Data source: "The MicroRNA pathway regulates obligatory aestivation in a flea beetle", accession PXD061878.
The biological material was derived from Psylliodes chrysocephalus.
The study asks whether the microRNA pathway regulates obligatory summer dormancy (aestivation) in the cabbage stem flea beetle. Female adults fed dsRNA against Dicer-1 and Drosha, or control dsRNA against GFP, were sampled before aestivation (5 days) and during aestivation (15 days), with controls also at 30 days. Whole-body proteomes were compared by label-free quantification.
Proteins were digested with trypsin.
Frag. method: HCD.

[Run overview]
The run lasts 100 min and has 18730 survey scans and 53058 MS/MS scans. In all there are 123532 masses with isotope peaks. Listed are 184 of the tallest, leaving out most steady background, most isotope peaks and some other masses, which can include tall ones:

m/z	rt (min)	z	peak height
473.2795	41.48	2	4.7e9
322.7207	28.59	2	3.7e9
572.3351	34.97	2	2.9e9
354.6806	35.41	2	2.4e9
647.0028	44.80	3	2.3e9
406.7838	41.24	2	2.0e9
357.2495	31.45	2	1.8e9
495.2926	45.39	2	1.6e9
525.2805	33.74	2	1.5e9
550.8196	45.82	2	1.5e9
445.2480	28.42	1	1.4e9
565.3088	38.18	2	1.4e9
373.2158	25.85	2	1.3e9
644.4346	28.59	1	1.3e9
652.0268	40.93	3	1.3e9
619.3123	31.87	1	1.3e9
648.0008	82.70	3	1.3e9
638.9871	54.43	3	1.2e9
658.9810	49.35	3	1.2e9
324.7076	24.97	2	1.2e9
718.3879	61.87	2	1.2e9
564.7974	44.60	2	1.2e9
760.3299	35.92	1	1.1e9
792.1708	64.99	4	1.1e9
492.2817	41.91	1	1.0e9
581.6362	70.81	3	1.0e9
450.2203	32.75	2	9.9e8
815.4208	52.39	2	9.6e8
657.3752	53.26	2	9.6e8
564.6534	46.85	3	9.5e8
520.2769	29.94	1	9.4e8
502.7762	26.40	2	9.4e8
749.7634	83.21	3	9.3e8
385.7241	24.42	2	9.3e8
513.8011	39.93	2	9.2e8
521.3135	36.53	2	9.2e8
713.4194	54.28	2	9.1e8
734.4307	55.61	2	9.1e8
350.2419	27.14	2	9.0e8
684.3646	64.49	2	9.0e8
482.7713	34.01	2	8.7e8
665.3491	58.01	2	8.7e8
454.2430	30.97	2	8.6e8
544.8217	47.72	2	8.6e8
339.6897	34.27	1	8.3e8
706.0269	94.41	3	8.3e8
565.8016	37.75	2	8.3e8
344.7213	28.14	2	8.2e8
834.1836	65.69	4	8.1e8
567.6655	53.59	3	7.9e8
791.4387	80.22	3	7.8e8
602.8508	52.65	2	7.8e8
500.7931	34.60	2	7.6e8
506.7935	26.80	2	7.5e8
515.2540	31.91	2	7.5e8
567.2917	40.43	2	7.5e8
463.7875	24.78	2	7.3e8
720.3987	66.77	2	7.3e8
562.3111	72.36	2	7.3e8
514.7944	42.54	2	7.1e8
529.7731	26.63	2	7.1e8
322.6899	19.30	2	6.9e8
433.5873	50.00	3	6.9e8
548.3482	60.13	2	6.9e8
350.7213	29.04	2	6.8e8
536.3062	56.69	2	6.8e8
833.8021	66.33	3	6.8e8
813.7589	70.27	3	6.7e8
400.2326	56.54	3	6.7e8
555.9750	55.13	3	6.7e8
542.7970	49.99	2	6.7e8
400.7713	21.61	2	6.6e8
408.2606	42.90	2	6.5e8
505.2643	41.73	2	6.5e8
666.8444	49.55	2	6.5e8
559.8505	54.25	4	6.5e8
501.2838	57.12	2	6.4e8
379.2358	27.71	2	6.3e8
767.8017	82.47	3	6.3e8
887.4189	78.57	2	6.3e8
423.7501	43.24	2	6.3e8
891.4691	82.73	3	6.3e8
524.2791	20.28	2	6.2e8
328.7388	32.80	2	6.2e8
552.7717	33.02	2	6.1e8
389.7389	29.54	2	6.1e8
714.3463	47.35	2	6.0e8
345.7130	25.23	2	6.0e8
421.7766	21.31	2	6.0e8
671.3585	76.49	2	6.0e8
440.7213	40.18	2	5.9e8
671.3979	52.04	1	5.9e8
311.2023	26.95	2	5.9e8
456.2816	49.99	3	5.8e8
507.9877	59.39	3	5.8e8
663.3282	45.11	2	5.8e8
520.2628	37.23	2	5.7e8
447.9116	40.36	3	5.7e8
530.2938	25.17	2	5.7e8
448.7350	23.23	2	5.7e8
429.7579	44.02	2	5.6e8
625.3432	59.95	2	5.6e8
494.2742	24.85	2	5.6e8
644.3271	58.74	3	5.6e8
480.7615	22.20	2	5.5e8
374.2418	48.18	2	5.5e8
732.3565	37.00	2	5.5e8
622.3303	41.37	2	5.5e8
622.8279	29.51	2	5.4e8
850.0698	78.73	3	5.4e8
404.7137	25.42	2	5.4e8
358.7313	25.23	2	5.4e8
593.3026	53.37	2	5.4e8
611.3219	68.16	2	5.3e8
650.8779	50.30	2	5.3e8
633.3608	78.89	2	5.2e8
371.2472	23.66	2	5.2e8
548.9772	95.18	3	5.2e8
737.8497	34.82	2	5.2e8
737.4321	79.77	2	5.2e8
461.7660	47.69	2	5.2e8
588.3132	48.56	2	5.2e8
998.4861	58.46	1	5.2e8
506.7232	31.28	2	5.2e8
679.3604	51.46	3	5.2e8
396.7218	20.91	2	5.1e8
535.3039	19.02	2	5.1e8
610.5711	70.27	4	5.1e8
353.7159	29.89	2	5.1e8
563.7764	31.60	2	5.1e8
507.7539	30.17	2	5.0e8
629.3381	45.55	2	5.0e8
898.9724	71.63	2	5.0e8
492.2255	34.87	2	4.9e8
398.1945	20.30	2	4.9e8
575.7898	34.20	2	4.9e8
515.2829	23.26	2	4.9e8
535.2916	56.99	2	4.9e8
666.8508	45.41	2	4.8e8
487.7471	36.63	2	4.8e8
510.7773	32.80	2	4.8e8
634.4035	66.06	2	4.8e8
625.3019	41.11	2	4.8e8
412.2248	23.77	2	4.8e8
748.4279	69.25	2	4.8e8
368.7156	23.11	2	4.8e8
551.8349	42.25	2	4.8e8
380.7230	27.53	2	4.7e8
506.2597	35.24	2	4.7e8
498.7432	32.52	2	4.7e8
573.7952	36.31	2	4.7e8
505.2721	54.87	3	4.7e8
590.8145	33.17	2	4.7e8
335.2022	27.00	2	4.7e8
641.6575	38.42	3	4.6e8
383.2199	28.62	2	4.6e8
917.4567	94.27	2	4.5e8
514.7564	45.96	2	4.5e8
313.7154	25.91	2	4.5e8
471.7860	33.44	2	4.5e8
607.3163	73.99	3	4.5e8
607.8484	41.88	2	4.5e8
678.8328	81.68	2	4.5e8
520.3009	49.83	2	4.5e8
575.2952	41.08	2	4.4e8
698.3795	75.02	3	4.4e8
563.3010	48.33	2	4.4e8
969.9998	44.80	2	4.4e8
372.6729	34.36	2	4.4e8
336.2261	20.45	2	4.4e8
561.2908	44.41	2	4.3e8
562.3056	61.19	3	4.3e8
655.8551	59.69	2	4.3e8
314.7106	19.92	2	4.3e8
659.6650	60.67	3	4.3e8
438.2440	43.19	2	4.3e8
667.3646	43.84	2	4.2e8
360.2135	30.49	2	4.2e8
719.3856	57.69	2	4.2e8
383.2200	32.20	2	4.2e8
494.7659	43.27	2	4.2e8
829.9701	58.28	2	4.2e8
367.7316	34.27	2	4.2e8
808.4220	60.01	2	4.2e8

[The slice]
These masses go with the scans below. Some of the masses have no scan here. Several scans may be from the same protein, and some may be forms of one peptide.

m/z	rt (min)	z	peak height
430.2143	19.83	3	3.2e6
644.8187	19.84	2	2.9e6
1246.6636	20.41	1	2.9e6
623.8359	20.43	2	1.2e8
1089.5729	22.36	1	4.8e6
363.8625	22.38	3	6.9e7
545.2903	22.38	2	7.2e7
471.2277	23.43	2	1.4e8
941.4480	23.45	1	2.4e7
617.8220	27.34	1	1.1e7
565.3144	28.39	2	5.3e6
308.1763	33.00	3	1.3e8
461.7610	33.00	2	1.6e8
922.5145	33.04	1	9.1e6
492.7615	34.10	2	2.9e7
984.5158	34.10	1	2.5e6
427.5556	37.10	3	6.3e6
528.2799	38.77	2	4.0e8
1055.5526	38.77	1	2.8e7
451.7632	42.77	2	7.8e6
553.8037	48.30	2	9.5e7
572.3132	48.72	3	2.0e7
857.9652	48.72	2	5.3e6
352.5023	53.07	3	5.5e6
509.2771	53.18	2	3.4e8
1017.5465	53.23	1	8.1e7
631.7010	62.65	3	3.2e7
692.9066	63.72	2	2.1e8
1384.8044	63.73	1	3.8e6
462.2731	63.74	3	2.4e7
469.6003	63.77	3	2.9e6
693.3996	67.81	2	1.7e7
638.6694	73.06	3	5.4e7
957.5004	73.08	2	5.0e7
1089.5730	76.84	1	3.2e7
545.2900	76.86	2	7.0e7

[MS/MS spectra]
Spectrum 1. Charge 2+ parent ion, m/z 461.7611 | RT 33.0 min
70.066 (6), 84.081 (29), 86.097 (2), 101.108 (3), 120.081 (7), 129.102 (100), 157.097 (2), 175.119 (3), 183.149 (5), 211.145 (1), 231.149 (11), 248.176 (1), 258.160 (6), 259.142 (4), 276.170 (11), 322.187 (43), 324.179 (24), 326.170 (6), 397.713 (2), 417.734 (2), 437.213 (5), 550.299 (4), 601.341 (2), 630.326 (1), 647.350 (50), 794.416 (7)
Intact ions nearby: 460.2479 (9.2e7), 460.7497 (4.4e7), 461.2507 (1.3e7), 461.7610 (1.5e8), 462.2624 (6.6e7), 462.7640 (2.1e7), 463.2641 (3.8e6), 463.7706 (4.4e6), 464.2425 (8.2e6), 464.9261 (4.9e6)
Assignment: KFPIDFR
Probability correct: 0.99
Protein: Apolipophorin (PSYICH_LOCUS3168, A0A9P0CET2)
Ions assigned:
70.066: immonium P
84.081: immonium K-NH3
86.097: immonium L/I
101.108: a1
120.081: immonium F
175.119: y1
183.149: int PI-CO
211.145: int PI
248.176: a2
258.160: b2-H2O
259.142: b2-NH3
276.170: b2
322.187: y2
324.179: y5 2+
326.170: int PID
397.713: y6 2+
437.213: y3
550.299: y4
630.326: y5-NH3
647.350: y5
794.416: y6

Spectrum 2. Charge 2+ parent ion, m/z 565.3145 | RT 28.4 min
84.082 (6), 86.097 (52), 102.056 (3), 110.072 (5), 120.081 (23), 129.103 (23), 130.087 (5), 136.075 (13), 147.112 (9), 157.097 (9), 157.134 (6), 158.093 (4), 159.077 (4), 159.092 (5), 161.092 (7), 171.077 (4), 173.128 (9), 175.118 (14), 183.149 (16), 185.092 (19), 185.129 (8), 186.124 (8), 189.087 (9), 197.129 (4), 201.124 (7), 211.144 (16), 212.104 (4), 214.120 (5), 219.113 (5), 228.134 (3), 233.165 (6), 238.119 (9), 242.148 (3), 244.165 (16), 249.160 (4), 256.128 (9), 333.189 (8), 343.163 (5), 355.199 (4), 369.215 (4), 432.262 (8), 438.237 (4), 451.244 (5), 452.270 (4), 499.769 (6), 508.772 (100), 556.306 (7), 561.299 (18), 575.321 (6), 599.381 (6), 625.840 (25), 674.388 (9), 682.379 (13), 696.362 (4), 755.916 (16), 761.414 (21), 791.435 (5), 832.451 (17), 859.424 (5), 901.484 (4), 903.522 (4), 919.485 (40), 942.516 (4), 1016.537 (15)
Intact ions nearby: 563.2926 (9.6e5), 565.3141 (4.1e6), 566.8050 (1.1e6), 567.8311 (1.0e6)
Assignment: IPSASIEVTGR
Probability correct: 0.99
Protein: Apolipophorin (PSYICH_LOCUS3168, A0A9P0CET2)
Ions assigned:
86.097: immonium L/I
102.056: immonium E
157.097: int PS-CO
158.093: y1-NH3
159.077: int SA
173.128: int SI-CO
175.118: y1
183.149: a2
185.092: int PS
201.124: int SI
211.144: b2
238.119: int PSA-H2O
256.128: int PSA
333.189: y3
343.163: int PSAS
369.215: b4
432.262: y4
438.237: b5-H2O
451.244: y9-H2O 2+
499.769: y10-H2O 2+
508.772: y10 2+
556.306: precursor-H2O 2+
561.299: y5
674.388: y6
761.414: y7
832.451: y8
919.485: y9
1016.537: y10

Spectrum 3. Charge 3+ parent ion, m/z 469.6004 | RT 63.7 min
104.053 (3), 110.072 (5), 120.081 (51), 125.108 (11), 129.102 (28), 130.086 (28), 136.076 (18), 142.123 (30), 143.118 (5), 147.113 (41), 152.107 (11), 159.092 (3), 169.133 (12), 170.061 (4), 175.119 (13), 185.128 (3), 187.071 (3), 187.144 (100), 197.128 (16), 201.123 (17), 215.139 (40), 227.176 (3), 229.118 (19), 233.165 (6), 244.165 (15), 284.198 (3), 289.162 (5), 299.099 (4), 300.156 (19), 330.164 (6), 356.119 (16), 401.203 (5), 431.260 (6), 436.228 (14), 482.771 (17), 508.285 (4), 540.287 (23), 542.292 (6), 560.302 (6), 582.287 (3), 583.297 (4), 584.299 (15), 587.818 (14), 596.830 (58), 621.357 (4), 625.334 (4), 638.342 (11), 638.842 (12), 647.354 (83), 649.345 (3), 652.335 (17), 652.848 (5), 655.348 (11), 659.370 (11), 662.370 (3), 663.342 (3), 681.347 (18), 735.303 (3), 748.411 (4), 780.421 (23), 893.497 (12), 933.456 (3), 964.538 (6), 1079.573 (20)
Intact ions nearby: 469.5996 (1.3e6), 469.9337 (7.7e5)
Assignment: LTLDALVVENGLK with a sodium ion in place of a proton (+21.982 Da); the site is not settled
Probability correct: 0.90
Protein: Apolipophorin (PSYICH_LOCUS3168, A0A9P0CET2)
Ions assigned:
129.102: y1-H2O
130.086: y1-NH3
147.113: y1
185.128: int AL
187.071: int DA
187.144: a2
197.128: b2-H2O
201.123: int LD-CO
215.139: b2
229.118: int LD
284.198: int ALV
300.156: int LDA
330.164: int TLD
401.203: int TLDA
431.260: y4
482.771: y9 2+
540.287: y10 2+
582.287: y5
587.818: y11-H2O 2+
596.830: y11 2+
638.342: y12-H2O 2+
638.842: y12-NH3 2+
647.354: y12 2+
663.342: y6-H2O
681.347: y6
780.421: y7
893.497: y8
964.538: y9
1079.573: y10

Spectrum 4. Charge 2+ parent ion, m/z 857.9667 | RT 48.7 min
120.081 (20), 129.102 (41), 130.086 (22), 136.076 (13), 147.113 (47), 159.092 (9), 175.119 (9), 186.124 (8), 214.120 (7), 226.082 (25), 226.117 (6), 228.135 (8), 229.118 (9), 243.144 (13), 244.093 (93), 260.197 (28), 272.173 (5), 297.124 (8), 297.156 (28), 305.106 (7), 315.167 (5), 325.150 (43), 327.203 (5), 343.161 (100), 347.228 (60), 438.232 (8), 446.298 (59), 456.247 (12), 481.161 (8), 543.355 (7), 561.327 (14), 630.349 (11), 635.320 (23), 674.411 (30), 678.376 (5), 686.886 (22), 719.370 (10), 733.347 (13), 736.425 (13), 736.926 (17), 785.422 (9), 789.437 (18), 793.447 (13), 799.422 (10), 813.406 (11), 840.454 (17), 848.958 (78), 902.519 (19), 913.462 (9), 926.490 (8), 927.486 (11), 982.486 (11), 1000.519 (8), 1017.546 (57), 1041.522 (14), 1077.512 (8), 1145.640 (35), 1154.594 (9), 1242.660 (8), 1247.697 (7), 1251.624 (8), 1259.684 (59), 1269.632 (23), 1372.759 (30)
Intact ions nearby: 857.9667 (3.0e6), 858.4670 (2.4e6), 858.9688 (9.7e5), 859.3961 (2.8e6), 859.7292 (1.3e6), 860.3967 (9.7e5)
Assignment: ENVLNKDLDLDVSIK
Probability correct: 0.99
Protein: Apolipophorin (PSYICH_LOCUS3168, A0A9P0CET2)
Ions assigned:
129.102: y1-H2O
130.086: y1-NH3
147.113: y1
186.124: int NV-CO
214.120: int NV
226.082: b2-H2O
228.135: int LN
229.118: int DL
243.144: int NK
244.093: b2
260.197: y2
315.167: a3
325.150: b3-H2O
327.203: int NVL
343.161: b3
347.228: y3
438.232: b4-H2O
446.298: y4
456.247: b4
561.327: y5
630.349: y11 2+
635.320: b11 2+
674.411: y6
678.376: y12-NH3 2+
686.886: y12 2+
719.370: b13-H2O 2+
736.425: y13 2+
736.926: y13 2+ isotope
789.437: y7
793.447: y14 2+
813.406: b7
848.958: precursor-H2O 2+
902.519: y8
926.490: b8
1000.519: y9-NH3
1017.546: y9
1041.522: b9
1145.640: y10
1154.594: b10
1242.660: y11-NH3
1251.624: b11-H2O
1259.684: y11
1269.632: b11
1372.759: y12

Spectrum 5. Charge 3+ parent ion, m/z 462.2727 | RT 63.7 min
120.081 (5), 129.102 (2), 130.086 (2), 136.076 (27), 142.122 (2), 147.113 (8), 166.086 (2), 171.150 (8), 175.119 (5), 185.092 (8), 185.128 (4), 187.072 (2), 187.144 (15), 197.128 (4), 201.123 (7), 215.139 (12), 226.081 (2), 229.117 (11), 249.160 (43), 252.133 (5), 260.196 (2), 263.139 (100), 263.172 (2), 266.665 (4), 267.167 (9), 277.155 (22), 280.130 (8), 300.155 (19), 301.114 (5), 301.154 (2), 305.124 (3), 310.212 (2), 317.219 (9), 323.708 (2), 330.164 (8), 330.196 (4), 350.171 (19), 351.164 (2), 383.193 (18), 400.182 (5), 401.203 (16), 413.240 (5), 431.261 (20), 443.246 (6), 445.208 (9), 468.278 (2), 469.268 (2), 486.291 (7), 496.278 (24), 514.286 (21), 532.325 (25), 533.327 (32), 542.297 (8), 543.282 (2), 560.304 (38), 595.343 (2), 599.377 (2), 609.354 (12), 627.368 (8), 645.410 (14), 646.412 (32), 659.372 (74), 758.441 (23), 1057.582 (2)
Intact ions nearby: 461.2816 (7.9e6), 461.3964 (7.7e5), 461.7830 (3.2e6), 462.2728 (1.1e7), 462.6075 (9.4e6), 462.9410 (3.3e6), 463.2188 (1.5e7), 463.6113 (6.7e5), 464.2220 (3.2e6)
Compared with scan 3, this peptide measures about 21.98 Da lighter. Recurring here: that scan's b2, y1 and y4. Moved by the same mass: that scan's y5 to 560.304, y6 to 659.372, y7 to 758.441, y10 to 1057.582.
Assignment: LTLDALVVENGLK
Probability correct: 0.99
Protein: Apolipophorin (PSYICH_LOCUS3168, A0A9P0CET2)
Ions assigned:
129.102: y1-H2O
130.086: y1-NH3
147.113: y1
187.144: a2
197.128: b2-H2O
215.139: b2
260.196: y2
300.155: int LDA
301.114: int ENG
310.212: b3-H2O
317.219: y3
330.164: int TLD
400.182: int VENG
401.203: int TLDA
413.240: int LDAL
431.261: y4
443.246: b4
486.291: a5
496.278: b5-H2O
514.286: b5
542.297: y5-H2O
543.282: y5-NH3
560.304: y5
599.377: a6
609.354: b6-H2O
627.368: b6
659.372: y6
758.441: y7
1057.582: y10

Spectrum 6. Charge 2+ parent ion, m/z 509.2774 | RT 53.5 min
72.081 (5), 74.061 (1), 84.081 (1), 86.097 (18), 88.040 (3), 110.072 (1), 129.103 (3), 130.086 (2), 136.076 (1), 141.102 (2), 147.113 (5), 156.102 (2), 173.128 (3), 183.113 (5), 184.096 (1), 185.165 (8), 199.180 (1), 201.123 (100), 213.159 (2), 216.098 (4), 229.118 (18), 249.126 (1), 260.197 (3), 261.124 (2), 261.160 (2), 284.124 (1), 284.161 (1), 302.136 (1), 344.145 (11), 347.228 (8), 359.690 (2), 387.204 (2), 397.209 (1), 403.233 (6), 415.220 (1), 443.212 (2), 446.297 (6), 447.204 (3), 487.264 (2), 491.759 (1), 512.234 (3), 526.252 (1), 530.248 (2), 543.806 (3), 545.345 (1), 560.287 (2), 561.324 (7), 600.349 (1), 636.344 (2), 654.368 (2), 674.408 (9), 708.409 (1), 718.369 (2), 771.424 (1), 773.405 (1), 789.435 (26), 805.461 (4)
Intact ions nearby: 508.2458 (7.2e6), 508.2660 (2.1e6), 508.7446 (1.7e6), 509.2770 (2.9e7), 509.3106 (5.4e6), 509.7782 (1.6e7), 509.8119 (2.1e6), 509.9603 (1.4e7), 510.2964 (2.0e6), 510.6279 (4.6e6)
Compared with scan 4, this peptide measures about 697.38 Da lighter. Recurring here: that scan's y1, y2, y3, y4, y5, y6 and y7. Moved by the same mass: that scan's b8 to 229.118 (b2 here), b9 to 344.145 (b3 here).
Assignment: DLDLDVSIK
Probability correct: 0.99
Protein: Apolipophorin (PSYICH_LOCUS3168, A0A9P0CET2)
Ions assigned:
72.081: immonium V
84.081: immonium K-NH3
86.097: immonium L/I
88.040: a1
129.103: y1-H2O
130.086: y1-NH3
147.113: y1
201.123: a2
229.118: b2
260.197: y2
284.124: int DVS-H2O
302.136: int DVS
344.145: b3
347.228: y3
415.220: int LDVS
443.212: int DLDV
446.297: y4
561.324: y5
674.408: y6
771.424: y7-H2O
789.435: y7

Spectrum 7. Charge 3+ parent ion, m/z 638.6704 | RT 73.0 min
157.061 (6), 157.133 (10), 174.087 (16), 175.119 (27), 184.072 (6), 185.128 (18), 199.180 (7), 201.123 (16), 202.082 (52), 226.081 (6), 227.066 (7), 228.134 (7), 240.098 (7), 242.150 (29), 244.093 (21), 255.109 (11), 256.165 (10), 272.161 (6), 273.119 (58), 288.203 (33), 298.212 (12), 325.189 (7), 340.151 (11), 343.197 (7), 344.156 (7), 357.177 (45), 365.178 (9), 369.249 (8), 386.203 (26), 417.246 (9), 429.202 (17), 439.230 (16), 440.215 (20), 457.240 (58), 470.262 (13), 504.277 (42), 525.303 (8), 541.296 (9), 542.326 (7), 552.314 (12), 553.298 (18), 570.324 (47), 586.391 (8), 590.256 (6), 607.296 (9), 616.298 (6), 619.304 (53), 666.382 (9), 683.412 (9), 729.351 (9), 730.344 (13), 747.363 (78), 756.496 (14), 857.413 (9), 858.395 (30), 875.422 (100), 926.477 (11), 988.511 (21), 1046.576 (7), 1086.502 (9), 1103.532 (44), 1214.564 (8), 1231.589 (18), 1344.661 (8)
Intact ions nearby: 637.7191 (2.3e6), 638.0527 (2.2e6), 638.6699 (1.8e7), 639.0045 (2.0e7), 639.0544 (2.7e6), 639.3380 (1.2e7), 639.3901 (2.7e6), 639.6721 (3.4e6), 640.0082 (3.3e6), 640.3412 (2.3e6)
Assignment: NSALAILQDIQQDSEIR
Probability correct: 0.99
Protein: Apolipophorin (PSYICH_LOCUS3168, A0A9P0CET2)
Ions assigned:
157.133: int AL-CO
174.087: a2
175.119: y1
184.072: b2-H2O
185.128: int AL
202.082: b2
242.150: int LQ
244.093: int QD
255.109: b3-H2O
256.165: int ALA
272.161: int SAL
273.119: b3
288.203: y2
298.212: int LAI
343.197: int SALA
357.177: int LQD
365.178: y6-H2O 2+
369.249: int ALAI
386.203: b4
417.246: y3
439.230: b5-H2O
440.215: b5-NH3
457.240: b5
470.262: int ILQD
504.277: y4
542.326: a6
552.314: b6-H2O
553.298: b6-NH3
570.324: b6
607.296: y10-H2O 2+
616.298: y10 2+
619.304: y5
666.382: b7-NH3
683.412: b7
729.351: y6-H2O
747.363: y6
857.413: y7-H2O
858.395: y7-NH3
875.422: y7
988.511: y8
1086.502: y9-NH3
1103.532: y9
1214.564: y10-NH3
1231.589: y10

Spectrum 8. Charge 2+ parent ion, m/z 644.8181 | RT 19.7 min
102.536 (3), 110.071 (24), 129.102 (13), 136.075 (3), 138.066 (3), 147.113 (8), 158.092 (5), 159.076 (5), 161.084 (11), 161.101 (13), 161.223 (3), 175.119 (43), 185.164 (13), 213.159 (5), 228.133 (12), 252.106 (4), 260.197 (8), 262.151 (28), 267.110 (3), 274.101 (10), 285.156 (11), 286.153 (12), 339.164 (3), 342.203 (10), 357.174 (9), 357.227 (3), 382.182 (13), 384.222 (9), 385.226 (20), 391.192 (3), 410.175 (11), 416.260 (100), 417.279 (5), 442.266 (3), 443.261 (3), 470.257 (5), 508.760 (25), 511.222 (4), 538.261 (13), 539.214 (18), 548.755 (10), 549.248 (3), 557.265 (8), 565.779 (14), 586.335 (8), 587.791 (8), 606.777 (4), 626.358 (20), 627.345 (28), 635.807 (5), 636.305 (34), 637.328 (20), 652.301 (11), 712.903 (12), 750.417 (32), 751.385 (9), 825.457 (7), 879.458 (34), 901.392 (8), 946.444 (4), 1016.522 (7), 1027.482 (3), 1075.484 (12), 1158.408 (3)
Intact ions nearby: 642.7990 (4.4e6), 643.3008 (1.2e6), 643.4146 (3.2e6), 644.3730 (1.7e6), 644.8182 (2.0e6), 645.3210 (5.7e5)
Assignment: SANHEIVFESR
Probability correct: 0.99
Protein: Apolipophorin (PSYICH_LOCUS3168, A0A9P0CET2)
Ions assigned:
110.071: immonium H
158.092: y1-NH3
159.076: b2
175.119: y1
185.164: int IV-CO
213.159: int IV
252.106: int NH
262.151: y2
267.110: int HE
342.203: int EIV
382.182: a4
391.192: y3
410.175: b4
508.760: y8 2+
511.222: a5
538.261: y4
539.214: b5
548.755: b10-H2O 2+
549.248: b10-NH3 2+
557.265: y9-NH3 2+
565.779: y9 2+
635.807: precursor-H2O 2+
636.305: precursor-NH3 2+
637.328: y5
652.301: b6
750.417: y6
751.385: b7
879.458: y7
1016.522: y8
1027.482: b9

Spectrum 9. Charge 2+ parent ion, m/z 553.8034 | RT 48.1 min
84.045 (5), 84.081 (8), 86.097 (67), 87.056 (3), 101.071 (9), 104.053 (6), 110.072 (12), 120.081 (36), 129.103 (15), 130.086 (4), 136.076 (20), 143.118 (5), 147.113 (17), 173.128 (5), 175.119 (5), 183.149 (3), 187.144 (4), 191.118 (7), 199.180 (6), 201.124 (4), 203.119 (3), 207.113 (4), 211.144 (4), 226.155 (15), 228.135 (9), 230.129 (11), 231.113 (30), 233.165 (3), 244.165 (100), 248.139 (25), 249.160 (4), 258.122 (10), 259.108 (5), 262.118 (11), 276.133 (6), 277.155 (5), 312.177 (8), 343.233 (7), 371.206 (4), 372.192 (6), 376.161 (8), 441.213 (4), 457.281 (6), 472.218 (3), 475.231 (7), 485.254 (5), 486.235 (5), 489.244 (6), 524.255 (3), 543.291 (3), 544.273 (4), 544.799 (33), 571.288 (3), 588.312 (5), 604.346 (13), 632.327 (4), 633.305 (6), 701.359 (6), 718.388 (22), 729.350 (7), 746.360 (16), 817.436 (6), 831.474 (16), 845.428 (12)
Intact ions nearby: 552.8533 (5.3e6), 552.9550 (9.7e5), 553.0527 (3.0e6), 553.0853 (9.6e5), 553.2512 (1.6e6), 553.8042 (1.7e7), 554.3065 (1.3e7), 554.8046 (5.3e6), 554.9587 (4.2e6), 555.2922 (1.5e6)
Assignment: QFLNFNVPK
Probability correct: 0.99
Protein: Apolipophorin (PSYICH_LOCUS3168, A0A9P0CET2)
Ions assigned:
84.045: immonium Q-NH3
84.081: immonium K-NH3
86.097: immonium L/I
87.056: immonium N
101.071: a1
120.081: immonium F
129.103: y1-H2O
130.086: y1-NH3
147.113: y1
226.155: y2-H2O
228.135: int LN
244.165: y2
248.139: a2
258.122: b2-H2O
259.108: b2-NH3
262.118: int NF
276.133: b2
343.233: y3
371.206: b3-H2O
372.192: b3-NH3
376.161: int NFN
457.281: y4
475.231: int NFNV
485.254: b4-H2O
486.235: b4-NH3
489.244: int LNFN
544.799: precursor-H2O 2+
604.346: y5
632.327: b5-H2O
633.305: b5-NH3
701.359: y6-NH3
718.388: y6
746.360: b6-H2O
831.474: y7
845.428: b7-H2O

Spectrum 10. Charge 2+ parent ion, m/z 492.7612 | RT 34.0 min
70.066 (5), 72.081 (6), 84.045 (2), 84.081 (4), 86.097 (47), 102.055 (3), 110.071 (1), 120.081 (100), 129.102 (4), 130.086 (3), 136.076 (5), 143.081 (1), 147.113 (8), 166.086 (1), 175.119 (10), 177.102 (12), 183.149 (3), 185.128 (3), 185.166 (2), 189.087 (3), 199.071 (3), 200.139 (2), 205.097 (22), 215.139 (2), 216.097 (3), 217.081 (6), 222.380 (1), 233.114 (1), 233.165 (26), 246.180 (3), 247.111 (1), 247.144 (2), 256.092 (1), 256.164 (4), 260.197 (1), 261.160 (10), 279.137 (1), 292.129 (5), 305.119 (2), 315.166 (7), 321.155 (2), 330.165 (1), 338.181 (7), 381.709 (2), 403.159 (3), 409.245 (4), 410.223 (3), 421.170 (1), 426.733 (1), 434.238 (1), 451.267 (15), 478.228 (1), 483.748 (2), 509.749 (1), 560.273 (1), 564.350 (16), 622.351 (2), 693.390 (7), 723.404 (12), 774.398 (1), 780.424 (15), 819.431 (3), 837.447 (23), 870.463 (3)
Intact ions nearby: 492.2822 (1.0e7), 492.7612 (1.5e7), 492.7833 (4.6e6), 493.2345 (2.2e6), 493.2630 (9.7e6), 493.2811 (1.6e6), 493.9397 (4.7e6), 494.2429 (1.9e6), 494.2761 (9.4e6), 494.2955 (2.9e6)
Assignment: FGSEILYR
Probability correct: 0.99
Protein: Apolipophorin (PSYICH_LOCUS3168, A0A9P0CET2)
Ions assigned:
84.045: immonium E-H2O
86.097: immonium L/I
102.055: immonium E
120.081: immonium F
136.076: immonium Y
175.119: y1
177.102: a2
189.087: int SE-CO
199.071: int SE-H2O
205.097: b2
217.081: int SE
292.129: b3
321.155: y2-NH3
330.165: int SEI
338.181: y2
381.709: y6-H2O 2+
403.159: b4-H2O
410.223: y7-H2O 2+
421.170: b4
434.238: y3-NH3
451.267: y3
564.350: y4
693.390: y5
780.424: y6
819.431: y7-H2O
837.447: y7

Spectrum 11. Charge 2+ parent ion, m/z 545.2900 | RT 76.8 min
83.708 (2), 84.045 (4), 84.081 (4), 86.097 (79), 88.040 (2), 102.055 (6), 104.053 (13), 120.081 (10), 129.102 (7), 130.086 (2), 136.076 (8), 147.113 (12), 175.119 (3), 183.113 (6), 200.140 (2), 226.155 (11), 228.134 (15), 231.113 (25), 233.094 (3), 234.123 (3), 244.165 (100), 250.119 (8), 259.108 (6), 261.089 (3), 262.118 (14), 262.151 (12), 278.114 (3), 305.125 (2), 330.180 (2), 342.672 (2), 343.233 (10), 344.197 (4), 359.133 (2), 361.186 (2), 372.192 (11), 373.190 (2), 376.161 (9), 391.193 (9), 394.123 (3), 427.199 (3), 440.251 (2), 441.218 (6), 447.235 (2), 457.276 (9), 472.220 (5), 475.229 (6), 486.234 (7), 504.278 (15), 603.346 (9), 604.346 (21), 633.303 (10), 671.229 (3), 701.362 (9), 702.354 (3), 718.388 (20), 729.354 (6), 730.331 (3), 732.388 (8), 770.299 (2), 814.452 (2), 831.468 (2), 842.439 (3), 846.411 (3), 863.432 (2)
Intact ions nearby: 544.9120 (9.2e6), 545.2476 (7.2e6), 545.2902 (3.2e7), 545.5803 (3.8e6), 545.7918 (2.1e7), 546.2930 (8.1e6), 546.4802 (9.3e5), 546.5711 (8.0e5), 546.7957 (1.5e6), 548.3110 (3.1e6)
Against scan 9, this peptide measures about 17.03 Da lighter. Recurring here: scan 9's y1, y2, y3, y4, y5, y6 and y7. Shifted by that mass: that scan's b2 to 259.108.
Assignment: (-17.03)-QFLNFNVPK
Probability correct: 0.99
Protein: Apolipophorin (PSYICH_LOCUS3168, A0A9P0CET2)
Ions assigned:
84.045: a1
84.081: immonium K-NH3
86.097: immonium L/I
120.081: immonium F
129.102: y1-H2O
130.086: y1-NH3
147.113: y1
200.140: int LN-CO
226.155: y2-H2O
228.134: int LN
231.113: a2
234.123: int NF-CO
244.165: y2
259.108: b2
262.118: int NF
343.233: y3
344.197: a3
361.186: int FNV
372.192: b3
376.161: int NFN
440.251: y4-NH3
457.276: y4
475.229: int NFNV
486.234: b4
604.346: y5
633.303: b5
701.362: y6-NH3
718.388: y6
814.452: y7-NH3
831.468: y7
846.411: b7

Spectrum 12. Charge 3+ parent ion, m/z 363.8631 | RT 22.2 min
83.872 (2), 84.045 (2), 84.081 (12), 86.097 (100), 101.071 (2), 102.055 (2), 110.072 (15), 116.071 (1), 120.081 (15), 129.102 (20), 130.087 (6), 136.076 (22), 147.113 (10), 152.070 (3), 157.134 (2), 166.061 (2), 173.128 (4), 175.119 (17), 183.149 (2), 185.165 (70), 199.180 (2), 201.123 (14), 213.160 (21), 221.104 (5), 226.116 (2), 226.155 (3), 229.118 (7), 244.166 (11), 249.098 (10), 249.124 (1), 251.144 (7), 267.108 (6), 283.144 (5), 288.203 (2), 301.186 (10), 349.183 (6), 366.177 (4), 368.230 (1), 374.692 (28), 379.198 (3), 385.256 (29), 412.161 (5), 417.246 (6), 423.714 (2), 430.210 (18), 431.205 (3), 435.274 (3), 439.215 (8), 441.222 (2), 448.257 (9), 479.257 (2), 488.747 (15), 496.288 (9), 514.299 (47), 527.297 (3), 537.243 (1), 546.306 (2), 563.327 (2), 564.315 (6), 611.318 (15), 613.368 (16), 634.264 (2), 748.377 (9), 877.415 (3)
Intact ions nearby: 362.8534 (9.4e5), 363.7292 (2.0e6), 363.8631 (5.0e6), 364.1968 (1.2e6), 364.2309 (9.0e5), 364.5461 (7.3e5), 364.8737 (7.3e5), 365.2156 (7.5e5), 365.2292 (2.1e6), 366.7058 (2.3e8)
Assignment: LVEHYFGPK
Probability correct: 0.99
Protein: Apolipophorin (PSYICH_LOCUS3168, A0A9P0CET2)
Ions assigned:
84.045: immonium E-H2O
84.081: immonium K-NH3
86.097: immonium L/I
102.055: immonium E
110.072: immonium H
120.081: immonium F
129.102: y1-H2O
130.087: y1-NH3
136.076: immonium Y
147.113: y1
185.165: a2
201.123: int VE-CO
213.160: b2
226.155: y2-H2O
229.118: int VE
244.166: y2
249.098: int EH-H2O
267.108: int EH
301.186: y3
366.177: y6-NH3 2+
374.692: y6 2+
423.714: b7 2+
430.210: y7-H2O 2+
439.215: y7 2+
448.257: y4
479.257: b4
488.747: y8 2+
611.318: y5
748.377: y6
877.415: y7

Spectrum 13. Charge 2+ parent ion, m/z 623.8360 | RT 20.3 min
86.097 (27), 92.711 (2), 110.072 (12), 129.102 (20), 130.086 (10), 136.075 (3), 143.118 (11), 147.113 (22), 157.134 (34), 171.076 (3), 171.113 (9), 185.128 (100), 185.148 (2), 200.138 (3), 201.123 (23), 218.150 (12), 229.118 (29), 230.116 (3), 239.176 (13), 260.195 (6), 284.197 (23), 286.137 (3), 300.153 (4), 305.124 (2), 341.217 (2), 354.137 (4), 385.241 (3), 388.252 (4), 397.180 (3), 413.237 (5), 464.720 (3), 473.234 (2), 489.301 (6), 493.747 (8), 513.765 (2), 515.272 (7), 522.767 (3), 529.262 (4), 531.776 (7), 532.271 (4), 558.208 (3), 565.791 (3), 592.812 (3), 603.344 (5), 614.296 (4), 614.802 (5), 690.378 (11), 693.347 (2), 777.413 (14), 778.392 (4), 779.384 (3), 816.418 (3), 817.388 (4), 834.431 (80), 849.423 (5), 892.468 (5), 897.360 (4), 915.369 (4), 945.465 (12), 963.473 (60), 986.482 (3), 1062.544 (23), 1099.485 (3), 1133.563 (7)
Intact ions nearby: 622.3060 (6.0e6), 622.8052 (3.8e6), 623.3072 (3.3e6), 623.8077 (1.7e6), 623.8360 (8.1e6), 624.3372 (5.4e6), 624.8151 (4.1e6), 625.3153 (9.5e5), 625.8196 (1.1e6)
Assignment: LAVEGSSNTQLK
Probability correct: 0.99
Protein: Apolipophorin (PSYICH_LOCUS3168, A0A9P0CET2)
Ions assigned:
86.097: immonium L/I
129.102: y1-H2O
130.086: y1-NH3
143.118: int AV-CO
147.113: y1
157.134: a2
171.113: int AV
185.128: b2
201.123: int VE-CO
229.118: int VE
260.195: y2
284.197: b3
286.137: int VEG
300.153: int AVE
385.241: a4
388.252: y3
413.237: b4
473.234: y9-H2O 2+
489.301: y4
522.767: y10-H2O 2+
531.776: y10 2+
603.344: y5
690.378: y6
777.413: y7
816.418: y8-H2O
834.431: y8
945.465: y9-H2O
963.473: y9
1062.544: y10
1133.563: y11

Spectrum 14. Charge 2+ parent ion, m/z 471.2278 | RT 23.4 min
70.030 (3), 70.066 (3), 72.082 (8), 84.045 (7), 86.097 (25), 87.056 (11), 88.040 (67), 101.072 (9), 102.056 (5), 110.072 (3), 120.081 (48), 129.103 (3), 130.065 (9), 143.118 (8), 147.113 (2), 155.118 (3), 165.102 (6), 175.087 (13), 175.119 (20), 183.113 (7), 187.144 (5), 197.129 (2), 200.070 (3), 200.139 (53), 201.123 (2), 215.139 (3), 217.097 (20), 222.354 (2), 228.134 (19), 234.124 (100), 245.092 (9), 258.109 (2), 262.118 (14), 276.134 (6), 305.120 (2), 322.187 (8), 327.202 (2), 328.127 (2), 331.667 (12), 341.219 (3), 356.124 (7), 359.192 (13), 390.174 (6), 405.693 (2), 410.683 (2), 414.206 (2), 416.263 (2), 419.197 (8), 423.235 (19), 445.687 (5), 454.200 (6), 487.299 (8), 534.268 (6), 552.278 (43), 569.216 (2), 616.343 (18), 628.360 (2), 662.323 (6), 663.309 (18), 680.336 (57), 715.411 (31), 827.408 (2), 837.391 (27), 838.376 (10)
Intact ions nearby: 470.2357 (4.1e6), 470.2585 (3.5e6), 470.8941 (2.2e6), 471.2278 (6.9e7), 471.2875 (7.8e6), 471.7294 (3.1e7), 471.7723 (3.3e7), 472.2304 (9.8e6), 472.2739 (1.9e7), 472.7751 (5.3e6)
Assignment: NFQETFR
Probability correct: 0.99
Protein: Apolipophorin (PSYICH_LOCUS3168, A0A9P0CET2)
Ions assigned:
84.045: immonium E-H2O
87.056: a1
101.072: immonium Q
102.056: immonium E
120.081: immonium F
175.119: y1
234.124: a2
245.092: b2-NH3
258.109: int QE
262.118: b2
276.134: int FQ
322.187: y2
331.667: y5-H2O 2+
390.174: b3
405.693: y6-NH3 2+
414.206: y6 2+
423.235: y3
534.268: y4-H2O
552.278: y4
662.323: y5-H2O
663.309: y5-NH3
680.336: y5
827.408: y6

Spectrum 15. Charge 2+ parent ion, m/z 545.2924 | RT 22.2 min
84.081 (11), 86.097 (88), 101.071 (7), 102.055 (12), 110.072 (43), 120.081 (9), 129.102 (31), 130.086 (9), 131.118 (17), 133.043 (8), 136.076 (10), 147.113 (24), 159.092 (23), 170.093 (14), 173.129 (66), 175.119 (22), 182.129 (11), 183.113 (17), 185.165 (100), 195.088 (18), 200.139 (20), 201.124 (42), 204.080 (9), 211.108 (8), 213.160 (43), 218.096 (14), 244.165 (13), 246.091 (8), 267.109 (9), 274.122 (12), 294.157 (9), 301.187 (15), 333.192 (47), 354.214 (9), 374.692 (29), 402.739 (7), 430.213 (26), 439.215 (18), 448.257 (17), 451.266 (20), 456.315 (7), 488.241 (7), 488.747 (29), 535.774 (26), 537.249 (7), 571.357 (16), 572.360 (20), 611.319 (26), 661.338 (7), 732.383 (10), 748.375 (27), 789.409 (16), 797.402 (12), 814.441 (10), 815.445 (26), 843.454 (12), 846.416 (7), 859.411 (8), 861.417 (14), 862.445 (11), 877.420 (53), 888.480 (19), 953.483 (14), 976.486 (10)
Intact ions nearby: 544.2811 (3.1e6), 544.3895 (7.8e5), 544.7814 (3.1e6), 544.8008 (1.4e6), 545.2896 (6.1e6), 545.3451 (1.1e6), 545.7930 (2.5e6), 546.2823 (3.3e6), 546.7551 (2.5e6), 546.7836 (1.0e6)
The same neutral mass as scan 12, at another charge and at about the same time. Shared peaks include that scan's y3, y4, y5, y6, y6 2+, y7, y7 2+ and y8 2+.
Assignment: LVEHYFGPK
Probability correct: 0.99
Protein: Apolipophorin (PSYICH_LOCUS3168, A0A9P0CET2)
Ions assigned:
84.081: immonium K-NH3
86.097: immonium L/I
102.055: immonium E
110.072: immonium H
120.081: immonium F
129.102: y1-H2O
130.086: y1-NH3
136.076: immonium Y
147.113: y1
185.165: a2
213.160: b2
244.165: y2
267.109: int EH
301.187: y3
374.692: y6 2+
430.213: y7-H2O 2+
439.215: y7 2+
448.257: y4
488.747: y8 2+
611.319: y5
748.375: y6
846.416: b7
859.411: y7-H2O
877.420: y7
976.486: y8

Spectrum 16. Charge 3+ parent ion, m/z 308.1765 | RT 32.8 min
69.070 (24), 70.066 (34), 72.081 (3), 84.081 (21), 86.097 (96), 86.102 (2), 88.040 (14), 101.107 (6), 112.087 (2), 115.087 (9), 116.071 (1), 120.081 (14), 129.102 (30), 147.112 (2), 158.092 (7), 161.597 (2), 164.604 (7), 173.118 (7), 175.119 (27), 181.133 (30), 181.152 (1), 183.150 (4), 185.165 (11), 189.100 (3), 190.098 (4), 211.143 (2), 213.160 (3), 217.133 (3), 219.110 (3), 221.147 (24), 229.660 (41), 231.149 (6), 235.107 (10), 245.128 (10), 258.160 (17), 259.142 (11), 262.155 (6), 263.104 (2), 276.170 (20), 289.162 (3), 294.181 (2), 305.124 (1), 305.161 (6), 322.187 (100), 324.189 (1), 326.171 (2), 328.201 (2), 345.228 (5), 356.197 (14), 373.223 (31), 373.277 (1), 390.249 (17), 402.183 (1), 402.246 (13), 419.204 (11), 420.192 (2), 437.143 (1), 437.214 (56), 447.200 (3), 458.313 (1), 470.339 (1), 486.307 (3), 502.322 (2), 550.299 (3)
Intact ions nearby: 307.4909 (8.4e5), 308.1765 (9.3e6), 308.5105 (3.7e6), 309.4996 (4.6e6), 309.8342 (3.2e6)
The same neutral mass as scan 1, at another charge and at about the same time. Shared peaks include that scan's b2, y1, y2, y3 and y4.
Assignment: KFPIDFR
Probability correct: 0.99
Protein: Apolipophorin (PSYICH_LOCUS3168, A0A9P0CET2)
Ions assigned:
70.066: immonium P
84.081: immonium K-NH3
86.097: immonium L/I
88.040: immonium D
101.107: a1
112.087: immonium R-NH3
120.081: immonium F
158.092: y1-NH3
161.597: y2 2+
175.119: y1
183.150: int PI-CO
211.143: int PI
217.133: int FP-CO
219.110: y3 2+
235.107: int DF-CO
245.128: int FP
258.160: b2-H2O
259.142: b2-NH3
263.104: int DF
276.170: b2
305.161: y2-NH3
322.187: y2
326.171: int PID
345.228: a3
356.197: b3-NH3
373.223: b3
419.204: y3-H2O
420.192: y3-NH3
437.214: y3
458.313: a4
486.307: b4
550.299: y4

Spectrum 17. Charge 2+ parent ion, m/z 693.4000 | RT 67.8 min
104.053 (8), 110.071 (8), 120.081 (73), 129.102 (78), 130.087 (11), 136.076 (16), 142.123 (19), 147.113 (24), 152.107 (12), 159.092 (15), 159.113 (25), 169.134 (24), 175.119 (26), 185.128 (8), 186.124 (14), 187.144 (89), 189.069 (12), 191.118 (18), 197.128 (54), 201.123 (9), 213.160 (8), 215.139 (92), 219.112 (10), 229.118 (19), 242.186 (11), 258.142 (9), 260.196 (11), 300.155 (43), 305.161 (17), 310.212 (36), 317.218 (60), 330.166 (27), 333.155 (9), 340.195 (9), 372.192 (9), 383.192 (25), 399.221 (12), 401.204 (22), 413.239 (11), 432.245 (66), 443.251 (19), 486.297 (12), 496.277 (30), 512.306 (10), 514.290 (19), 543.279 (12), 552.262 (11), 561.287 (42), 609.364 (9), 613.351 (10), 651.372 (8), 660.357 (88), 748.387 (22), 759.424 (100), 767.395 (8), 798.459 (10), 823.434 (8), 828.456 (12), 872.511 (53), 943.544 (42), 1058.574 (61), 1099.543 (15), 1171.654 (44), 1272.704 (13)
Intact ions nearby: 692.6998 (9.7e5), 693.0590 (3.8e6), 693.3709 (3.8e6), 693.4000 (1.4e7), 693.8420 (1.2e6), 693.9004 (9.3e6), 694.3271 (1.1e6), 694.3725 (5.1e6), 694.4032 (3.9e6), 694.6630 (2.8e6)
Relative to scan 5, the neutral mass is about 0.99 Da heavier. Recurring here: scan 5's b2, b4, b5, y1, y2 and y3. Shifted by that mass: that scan's y4 to 432.245, y5 to 561.287, y6 to 660.357, y7 to 759.424, y10 to 1058.574.
Assignment: LTLDALVVEN(+0.98)GLK
Probability correct: 0.99
Protein: Apolipophorin (PSYICH_LOCUS3168, A0A9P0CET2)
Ions assigned:
129.102: y1-H2O
130.087: y1-NH3
147.113: y1
185.128: int AL
187.144: a2
197.128: b2-H2O
201.123: int LD-CO
213.160: int LV
215.139: b2
229.118: int LD
242.186: y2-H2O
260.196: y2
300.155: int LDA
310.212: b3-H2O
317.218: y3
330.166: int TLD
399.221: int DALV
401.204: int TLDA
413.239: int LDAL
432.245: y4
443.251: b4
496.277: b5-H2O
514.290: b5
543.279: y5-H2O
561.287: y5
609.364: b6-H2O
660.357: y6
759.424: y7
872.511: y8
943.544: y9
1058.574: y10
1171.654: y11
1272.704: y12

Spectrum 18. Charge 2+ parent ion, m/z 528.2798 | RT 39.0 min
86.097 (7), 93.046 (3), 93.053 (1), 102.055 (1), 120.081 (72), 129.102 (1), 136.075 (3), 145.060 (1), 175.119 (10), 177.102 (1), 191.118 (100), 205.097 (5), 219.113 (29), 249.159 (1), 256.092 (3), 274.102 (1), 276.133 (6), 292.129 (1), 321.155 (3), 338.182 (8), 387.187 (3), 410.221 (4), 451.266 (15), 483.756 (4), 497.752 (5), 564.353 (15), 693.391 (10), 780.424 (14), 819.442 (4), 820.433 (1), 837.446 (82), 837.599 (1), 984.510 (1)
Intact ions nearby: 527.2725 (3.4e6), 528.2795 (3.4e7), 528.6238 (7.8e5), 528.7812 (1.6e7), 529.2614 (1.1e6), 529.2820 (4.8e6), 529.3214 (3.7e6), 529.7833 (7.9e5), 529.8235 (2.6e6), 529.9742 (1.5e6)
Relative to scan 10, this peptide measures about 71.04 Da heavier. Recurring here: scan 10's y1, y2, y3, y4, y5, y6 and y7. Shifted by that mass: that scan's b2 to 276.133 (b3 here).
Assignment: AFGSEILYR
Probability correct: 0.99
Protein: Apolipophorin (PSYICH_LOCUS3168, A0A9P0CET2)
Ions assigned:
86.097: immonium L/I
102.055: immonium E
120.081: immonium F
136.075: immonium Y
145.060: int GS
175.119: y1
177.102: int FG-CO
191.118: a2
205.097: int FG
219.113: b2
256.092: int GSE-H2O
274.102: int GSE
276.133: b3
292.129: int FGS
321.155: y2-NH3
338.182: y2
387.187: int GSEI
410.221: y7-H2O 2+
451.266: y3
483.756: y8-H2O 2+
564.353: y4
693.391: y5
780.424: y6
819.442: y7-H2O
837.446: y7
984.510: y8

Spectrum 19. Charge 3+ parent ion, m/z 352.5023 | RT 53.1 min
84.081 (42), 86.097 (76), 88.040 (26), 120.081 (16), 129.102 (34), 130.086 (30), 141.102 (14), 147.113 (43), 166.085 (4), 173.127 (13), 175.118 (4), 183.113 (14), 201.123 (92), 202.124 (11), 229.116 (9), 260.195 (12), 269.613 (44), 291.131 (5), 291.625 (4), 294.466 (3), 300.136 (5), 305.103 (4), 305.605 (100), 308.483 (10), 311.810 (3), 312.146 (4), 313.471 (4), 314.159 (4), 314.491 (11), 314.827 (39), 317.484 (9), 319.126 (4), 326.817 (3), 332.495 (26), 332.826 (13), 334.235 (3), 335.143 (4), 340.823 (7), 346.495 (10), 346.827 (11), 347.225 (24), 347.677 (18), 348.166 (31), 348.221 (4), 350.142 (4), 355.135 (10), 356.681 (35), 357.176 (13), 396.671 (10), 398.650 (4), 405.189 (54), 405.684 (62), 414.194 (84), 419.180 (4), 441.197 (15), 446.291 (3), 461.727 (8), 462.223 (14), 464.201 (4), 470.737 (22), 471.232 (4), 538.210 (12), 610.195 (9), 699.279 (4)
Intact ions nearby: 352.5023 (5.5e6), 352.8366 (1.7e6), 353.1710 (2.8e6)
Relative to scan 6, this peptide measures about 37.94 Da heavier. Recurring here: scan 6's b2, y1, y2, y3 and y4.
Assignment: DLDLDVSIK with a calcium ion in place of two protons (+37.947 Da); the site is not settled
Probability correct: 0.90
Protein: Apolipophorin (PSYICH_LOCUS3168, A0A9P0CET2)
Ions assigned:
84.081: immonium K-NH3
86.097: immonium L/I
88.040: a1
129.102: y1-H2O
130.086: y1-NH3
147.113: y1
201.123: a2
202.124: a2 isotope
229.116: b2
260.195: y2
291.131: y5-H2O 2+
291.625: y5-NH3 2+
300.136: y5 2+
314.159: y8 3+
346.495: precursor-H2O 3+
346.827: precursor-NH3 3+
347.225: y3
347.677: y6-H2O 2+
348.166: y6-NH3 2+
356.681: y6 2+
405.189: y7-H2O 2+
405.684: y7-NH3 2+
414.194: y7 2+
446.291: y4
461.727: y8-H2O 2+
462.223: y8-NH3 2+
470.737: y8 2+
610.195: b5

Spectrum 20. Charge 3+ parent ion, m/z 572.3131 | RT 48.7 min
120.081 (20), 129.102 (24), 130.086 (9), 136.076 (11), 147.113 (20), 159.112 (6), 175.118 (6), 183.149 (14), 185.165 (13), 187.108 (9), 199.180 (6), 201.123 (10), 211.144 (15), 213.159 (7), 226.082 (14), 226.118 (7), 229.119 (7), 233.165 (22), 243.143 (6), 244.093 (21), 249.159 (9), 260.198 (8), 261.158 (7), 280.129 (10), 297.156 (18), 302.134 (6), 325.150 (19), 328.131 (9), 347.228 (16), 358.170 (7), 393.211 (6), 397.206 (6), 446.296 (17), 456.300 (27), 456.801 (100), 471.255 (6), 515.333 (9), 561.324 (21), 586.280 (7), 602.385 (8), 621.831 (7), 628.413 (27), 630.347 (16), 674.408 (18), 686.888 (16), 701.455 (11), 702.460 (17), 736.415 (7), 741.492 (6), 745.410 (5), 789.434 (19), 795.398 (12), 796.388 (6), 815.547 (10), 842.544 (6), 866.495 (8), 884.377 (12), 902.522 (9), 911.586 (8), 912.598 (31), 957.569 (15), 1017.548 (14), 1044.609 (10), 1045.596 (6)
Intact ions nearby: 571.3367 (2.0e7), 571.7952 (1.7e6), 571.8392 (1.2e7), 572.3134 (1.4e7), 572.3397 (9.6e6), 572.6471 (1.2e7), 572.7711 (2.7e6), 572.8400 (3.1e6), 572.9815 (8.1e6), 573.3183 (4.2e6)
The same neutral mass as scan 4, at another charge and at about the same time. Recurring here: scan 4's y5, y6, y7, y8, y9, y11 2+, y12 2+ and y13 2+.
Assignment: ENVLNKDLDLDVSIK
Probability correct: 0.99
Protein: Apolipophorin (PSYICH_LOCUS3168, A0A9P0CET2)
Ions assigned:
129.102: y1-H2O
130.086: y1-NH3
147.113: y1
226.082: b2-H2O
244.093: b2
260.198: y2
325.150: b3-H2O
347.228: y3
358.170: int NKD
446.296: y4
471.255: int LNKD
561.324: y5
621.831: y11-NH3 2+
630.347: y11 2+
674.408: y6
686.888: y12 2+
736.415: y13 2+
789.434: y7
795.398: b7-H2O
796.388: b7-NH3
902.522: y8
1017.548: y9
Probably co-isolated: VSDTILQIVR/2 at m/z 572.34, with y1 175.118, b2 187.108, b3 302.134, y4 515.333, y5 628.413, y7 842.544, y8 957.569, y9 1044.609

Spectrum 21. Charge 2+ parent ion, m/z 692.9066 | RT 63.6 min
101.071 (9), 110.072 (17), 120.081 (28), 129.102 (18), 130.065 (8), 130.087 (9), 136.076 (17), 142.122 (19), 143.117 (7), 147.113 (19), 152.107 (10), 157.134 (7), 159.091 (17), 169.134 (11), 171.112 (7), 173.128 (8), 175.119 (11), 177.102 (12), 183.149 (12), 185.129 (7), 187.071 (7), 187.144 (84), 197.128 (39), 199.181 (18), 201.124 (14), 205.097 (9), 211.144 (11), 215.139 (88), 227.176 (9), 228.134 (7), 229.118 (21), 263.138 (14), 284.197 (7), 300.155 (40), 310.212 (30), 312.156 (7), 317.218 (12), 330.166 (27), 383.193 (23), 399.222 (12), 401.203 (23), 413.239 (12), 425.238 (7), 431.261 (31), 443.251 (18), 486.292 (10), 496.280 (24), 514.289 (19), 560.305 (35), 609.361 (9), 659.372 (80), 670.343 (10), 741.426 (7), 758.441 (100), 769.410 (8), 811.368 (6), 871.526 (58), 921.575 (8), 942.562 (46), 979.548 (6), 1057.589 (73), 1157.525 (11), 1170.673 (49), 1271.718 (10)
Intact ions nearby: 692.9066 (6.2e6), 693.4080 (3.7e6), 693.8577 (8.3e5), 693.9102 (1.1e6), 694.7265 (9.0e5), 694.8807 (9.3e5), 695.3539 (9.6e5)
Same neutral mass as scan 5, at another charge and at about the same time. Recurring here: scan 5's b5, y1, y3, y4, y5, y6, y7 and y10.
Assignment: LTLDALVVENGLK
Probability correct: 0.99
Protein: Apolipophorin (PSYICH_LOCUS3168, A0A9P0CET2)
Ions assigned:
129.102: y1-H2O
130.087: y1-NH3
143.117: int GL-CO
147.113: y1
157.134: int AL-CO
171.112: int GL
185.129: int AL
187.071: int DA
187.144: a2
197.128: b2-H2O
201.124: int LD-CO
215.139: b2
229.118: int LD
284.197: int ALV
300.155: int LDA
310.212: b3-H2O
312.156: int TLD-H2O
317.218: y3
330.166: int TLD
399.222: int DALV
401.203: int TLDA
413.239: int LDAL
425.238: b4-H2O
431.261: y4
443.251: b4
486.292: a5
496.280: b5-H2O
514.289: b5
560.305: y5
609.361: b6-H2O
659.372: y6
758.441: y7
871.526: y8
942.562: y9
1057.589: y10
1170.673: y11
1271.718: y12

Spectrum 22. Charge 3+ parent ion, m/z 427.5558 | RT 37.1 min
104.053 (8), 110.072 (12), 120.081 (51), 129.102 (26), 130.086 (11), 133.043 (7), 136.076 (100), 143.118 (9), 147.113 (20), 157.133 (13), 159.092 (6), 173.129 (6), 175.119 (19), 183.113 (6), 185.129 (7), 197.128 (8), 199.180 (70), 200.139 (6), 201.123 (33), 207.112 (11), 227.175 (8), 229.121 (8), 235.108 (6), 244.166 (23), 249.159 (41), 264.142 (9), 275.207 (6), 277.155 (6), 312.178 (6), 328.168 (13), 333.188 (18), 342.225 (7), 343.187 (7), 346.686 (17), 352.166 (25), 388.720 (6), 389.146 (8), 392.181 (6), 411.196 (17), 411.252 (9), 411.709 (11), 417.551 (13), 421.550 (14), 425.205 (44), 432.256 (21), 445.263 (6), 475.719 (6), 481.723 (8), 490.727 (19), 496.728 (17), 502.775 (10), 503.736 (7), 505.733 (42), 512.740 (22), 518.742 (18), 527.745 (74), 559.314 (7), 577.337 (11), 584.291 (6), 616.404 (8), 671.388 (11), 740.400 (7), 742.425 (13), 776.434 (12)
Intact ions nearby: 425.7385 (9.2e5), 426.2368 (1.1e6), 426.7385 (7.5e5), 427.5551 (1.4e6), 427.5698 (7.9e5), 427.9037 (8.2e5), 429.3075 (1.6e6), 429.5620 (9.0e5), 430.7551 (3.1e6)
Compared with scan 2, this peptide measures about 151.03 Da heavier. Recurring here: scan 2's y1, y3 and y4. Shifted by that mass, divided by the ion's charge: that scan's y10 2+ to 584.291 (y11 2+ here).
Assignment: LIPSASIEVTGR and a calcium ion in place of two protons (+37.947 Da), position not fixed by the fragments
Probability correct: 0.90
Protein: Apolipophorin (PSYICH_LOCUS3168, A0A9P0CET2)
Ions assigned:
175.119: y1
199.180: a2
227.175: b2
333.188: y3
352.166: y10 3+
421.550: precursor-H2O 3+
432.256: y4
518.742: y10-H2O 2+
527.745: y10 2+
584.291: y11 2+

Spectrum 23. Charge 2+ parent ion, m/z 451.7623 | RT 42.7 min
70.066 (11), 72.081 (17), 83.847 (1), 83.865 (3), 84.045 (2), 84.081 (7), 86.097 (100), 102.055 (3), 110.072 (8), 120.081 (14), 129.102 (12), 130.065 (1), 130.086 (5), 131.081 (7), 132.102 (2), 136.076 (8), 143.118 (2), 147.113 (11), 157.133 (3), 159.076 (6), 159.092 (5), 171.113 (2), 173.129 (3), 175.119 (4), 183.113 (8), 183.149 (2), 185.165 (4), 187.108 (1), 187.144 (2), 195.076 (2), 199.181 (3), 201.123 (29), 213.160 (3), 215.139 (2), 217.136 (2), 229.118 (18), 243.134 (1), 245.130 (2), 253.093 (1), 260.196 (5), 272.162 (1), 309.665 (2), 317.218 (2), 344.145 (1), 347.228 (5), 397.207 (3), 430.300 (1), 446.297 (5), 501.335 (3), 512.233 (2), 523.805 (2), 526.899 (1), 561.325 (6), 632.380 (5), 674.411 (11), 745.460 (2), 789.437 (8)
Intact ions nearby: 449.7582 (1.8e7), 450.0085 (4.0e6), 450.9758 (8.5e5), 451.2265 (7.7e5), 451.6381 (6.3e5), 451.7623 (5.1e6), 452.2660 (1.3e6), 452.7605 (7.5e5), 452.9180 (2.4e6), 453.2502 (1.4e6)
Relative to scan 6, the neutral mass is about 115.03 Da lighter. The peaks in common include scan 6's y1, y2, y3, y4, y5, y6 and y7. Shifted by that mass: that scan's b3 to 229.118 (b2 here).
Assignment: LDLDVSIK
Probability correct: 0.99
Protein: Apolipophorin (PSYICH_LOCUS3168, A0A9P0CET2)
Ions assigned:
72.081: immonium V
84.081: immonium K-NH3
86.097: immonium L/I
129.102: y1-H2O
130.086: y1-NH3
147.113: y1
187.108: int VS
201.123: a2
215.139: y4-NH3 2+
229.118: b2
260.196: y2
272.162: y5-H2O 2+
344.145: int DLD
347.228: y3
446.297: y4
561.325: y5
674.411: y6
789.437: y7

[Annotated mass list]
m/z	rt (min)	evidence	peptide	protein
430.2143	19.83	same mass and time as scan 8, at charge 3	SANHEIVFESR	Apolipophorin (A0A9P0CET2)
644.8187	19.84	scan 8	SANHEIVFESR	Apolipophorin (A0A9P0CET2)
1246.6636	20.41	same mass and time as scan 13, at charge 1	LAVEGSSNTQLK	Apolipophorin (A0A9P0CET2)
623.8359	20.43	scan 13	LAVEGSSNTQLK	Apolipophorin (A0A9P0CET2)
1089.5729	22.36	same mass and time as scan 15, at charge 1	LVEHYFGPK	Apolipophorin (A0A9P0CET2)
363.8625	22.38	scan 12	LVEHYFGPK	Apolipophorin (A0A9P0CET2)
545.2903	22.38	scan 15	LVEHYFGPK	Apolipophorin (A0A9P0CET2)
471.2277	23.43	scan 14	NFQETFR	Apolipophorin (A0A9P0CET2)
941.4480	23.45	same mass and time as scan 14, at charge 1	NFQETFR	Apolipophorin (A0A9P0CET2)
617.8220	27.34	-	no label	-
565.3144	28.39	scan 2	IPSASIEVTGR	Apolipophorin (A0A9P0CET2)
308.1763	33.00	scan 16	KFPIDFR	Apolipophorin (A0A9P0CET2)
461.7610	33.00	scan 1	KFPIDFR	Apolipophorin (A0A9P0CET2)
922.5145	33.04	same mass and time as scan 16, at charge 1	KFPIDFR	Apolipophorin (A0A9P0CET2)
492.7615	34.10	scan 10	FGSEILYR	Apolipophorin (A0A9P0CET2)
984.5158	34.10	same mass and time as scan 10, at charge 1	FGSEILYR	Apolipophorin (A0A9P0CET2)
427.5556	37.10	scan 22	LIPSASIEVTGR with a calcium ion in place of two protons (+37.947 Da) (unlocalised)	Apolipophorin (A0A9P0CET2)
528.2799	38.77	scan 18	AFGSEILYR	Apolipophorin (A0A9P0CET2)
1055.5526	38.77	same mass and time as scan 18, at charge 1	AFGSEILYR	Apolipophorin (A0A9P0CET2)
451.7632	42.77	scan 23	LDLDVSIK	Apolipophorin (A0A9P0CET2)
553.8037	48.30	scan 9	QFLNFNVPK	Apolipophorin (A0A9P0CET2)
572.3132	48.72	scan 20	ENVLNKDLDLDVSIK	Apolipophorin (A0A9P0CET2)
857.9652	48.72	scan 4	ENVLNKDLDLDVSIK	Apolipophorin (A0A9P0CET2)
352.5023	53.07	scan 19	DLDLDVSIK + a calcium ion in place of two protons (+37.947 Da) (site open)	Apolipophorin (A0A9P0CET2)
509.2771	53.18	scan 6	DLDLDVSIK	Apolipophorin (A0A9P0CET2)
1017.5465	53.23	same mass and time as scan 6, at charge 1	DLDLDVSIK	Apolipophorin (A0A9P0CET2)
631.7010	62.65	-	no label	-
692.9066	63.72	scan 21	LTLDALVVENGLK	Apolipophorin (A0A9P0CET2)
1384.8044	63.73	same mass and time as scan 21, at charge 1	LTLDALVVENGLK	Apolipophorin (A0A9P0CET2)
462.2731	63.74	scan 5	LTLDALVVENGLK	Apolipophorin (A0A9P0CET2)
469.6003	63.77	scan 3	LTLDALVVENGLK with a sodium ion in place of a proton (+21.982 Da); the site is not settled	Apolipophorin (A0A9P0CET2)
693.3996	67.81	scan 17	LTLDALVVEN(+0.98)GLK	Apolipophorin (A0A9P0CET2)
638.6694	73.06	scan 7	NSALAILQDIQQDSEIR	Apolipophorin (A0A9P0CET2)
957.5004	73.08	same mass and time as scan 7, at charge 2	NSALAILQDIQQDSEIR	Apolipophorin (A0A9P0CET2)
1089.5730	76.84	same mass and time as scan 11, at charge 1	(-17.03)-QFLNFNVPK	Apolipophorin (A0A9P0CET2)
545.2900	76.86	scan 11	(-17.03)-QFLNFNVPK	Apolipophorin (A0A9P0CET2)

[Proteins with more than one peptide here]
- Scans 1, 2, 3, 4, 5, 6, 7, 8, 9, 10, 11, 12, 13, 14, 15, 16, 17, 18, 19, 20, 21, 22 and 23: 15 peptides of Apolipophorin (PSYICH_LOCUS3168, A0A9P0CET2). These scans cover residues 521-537, 592-607, 672-680, 736-759, 790-796, 818-829, 851-875 and 914-924 of its 3356 residues.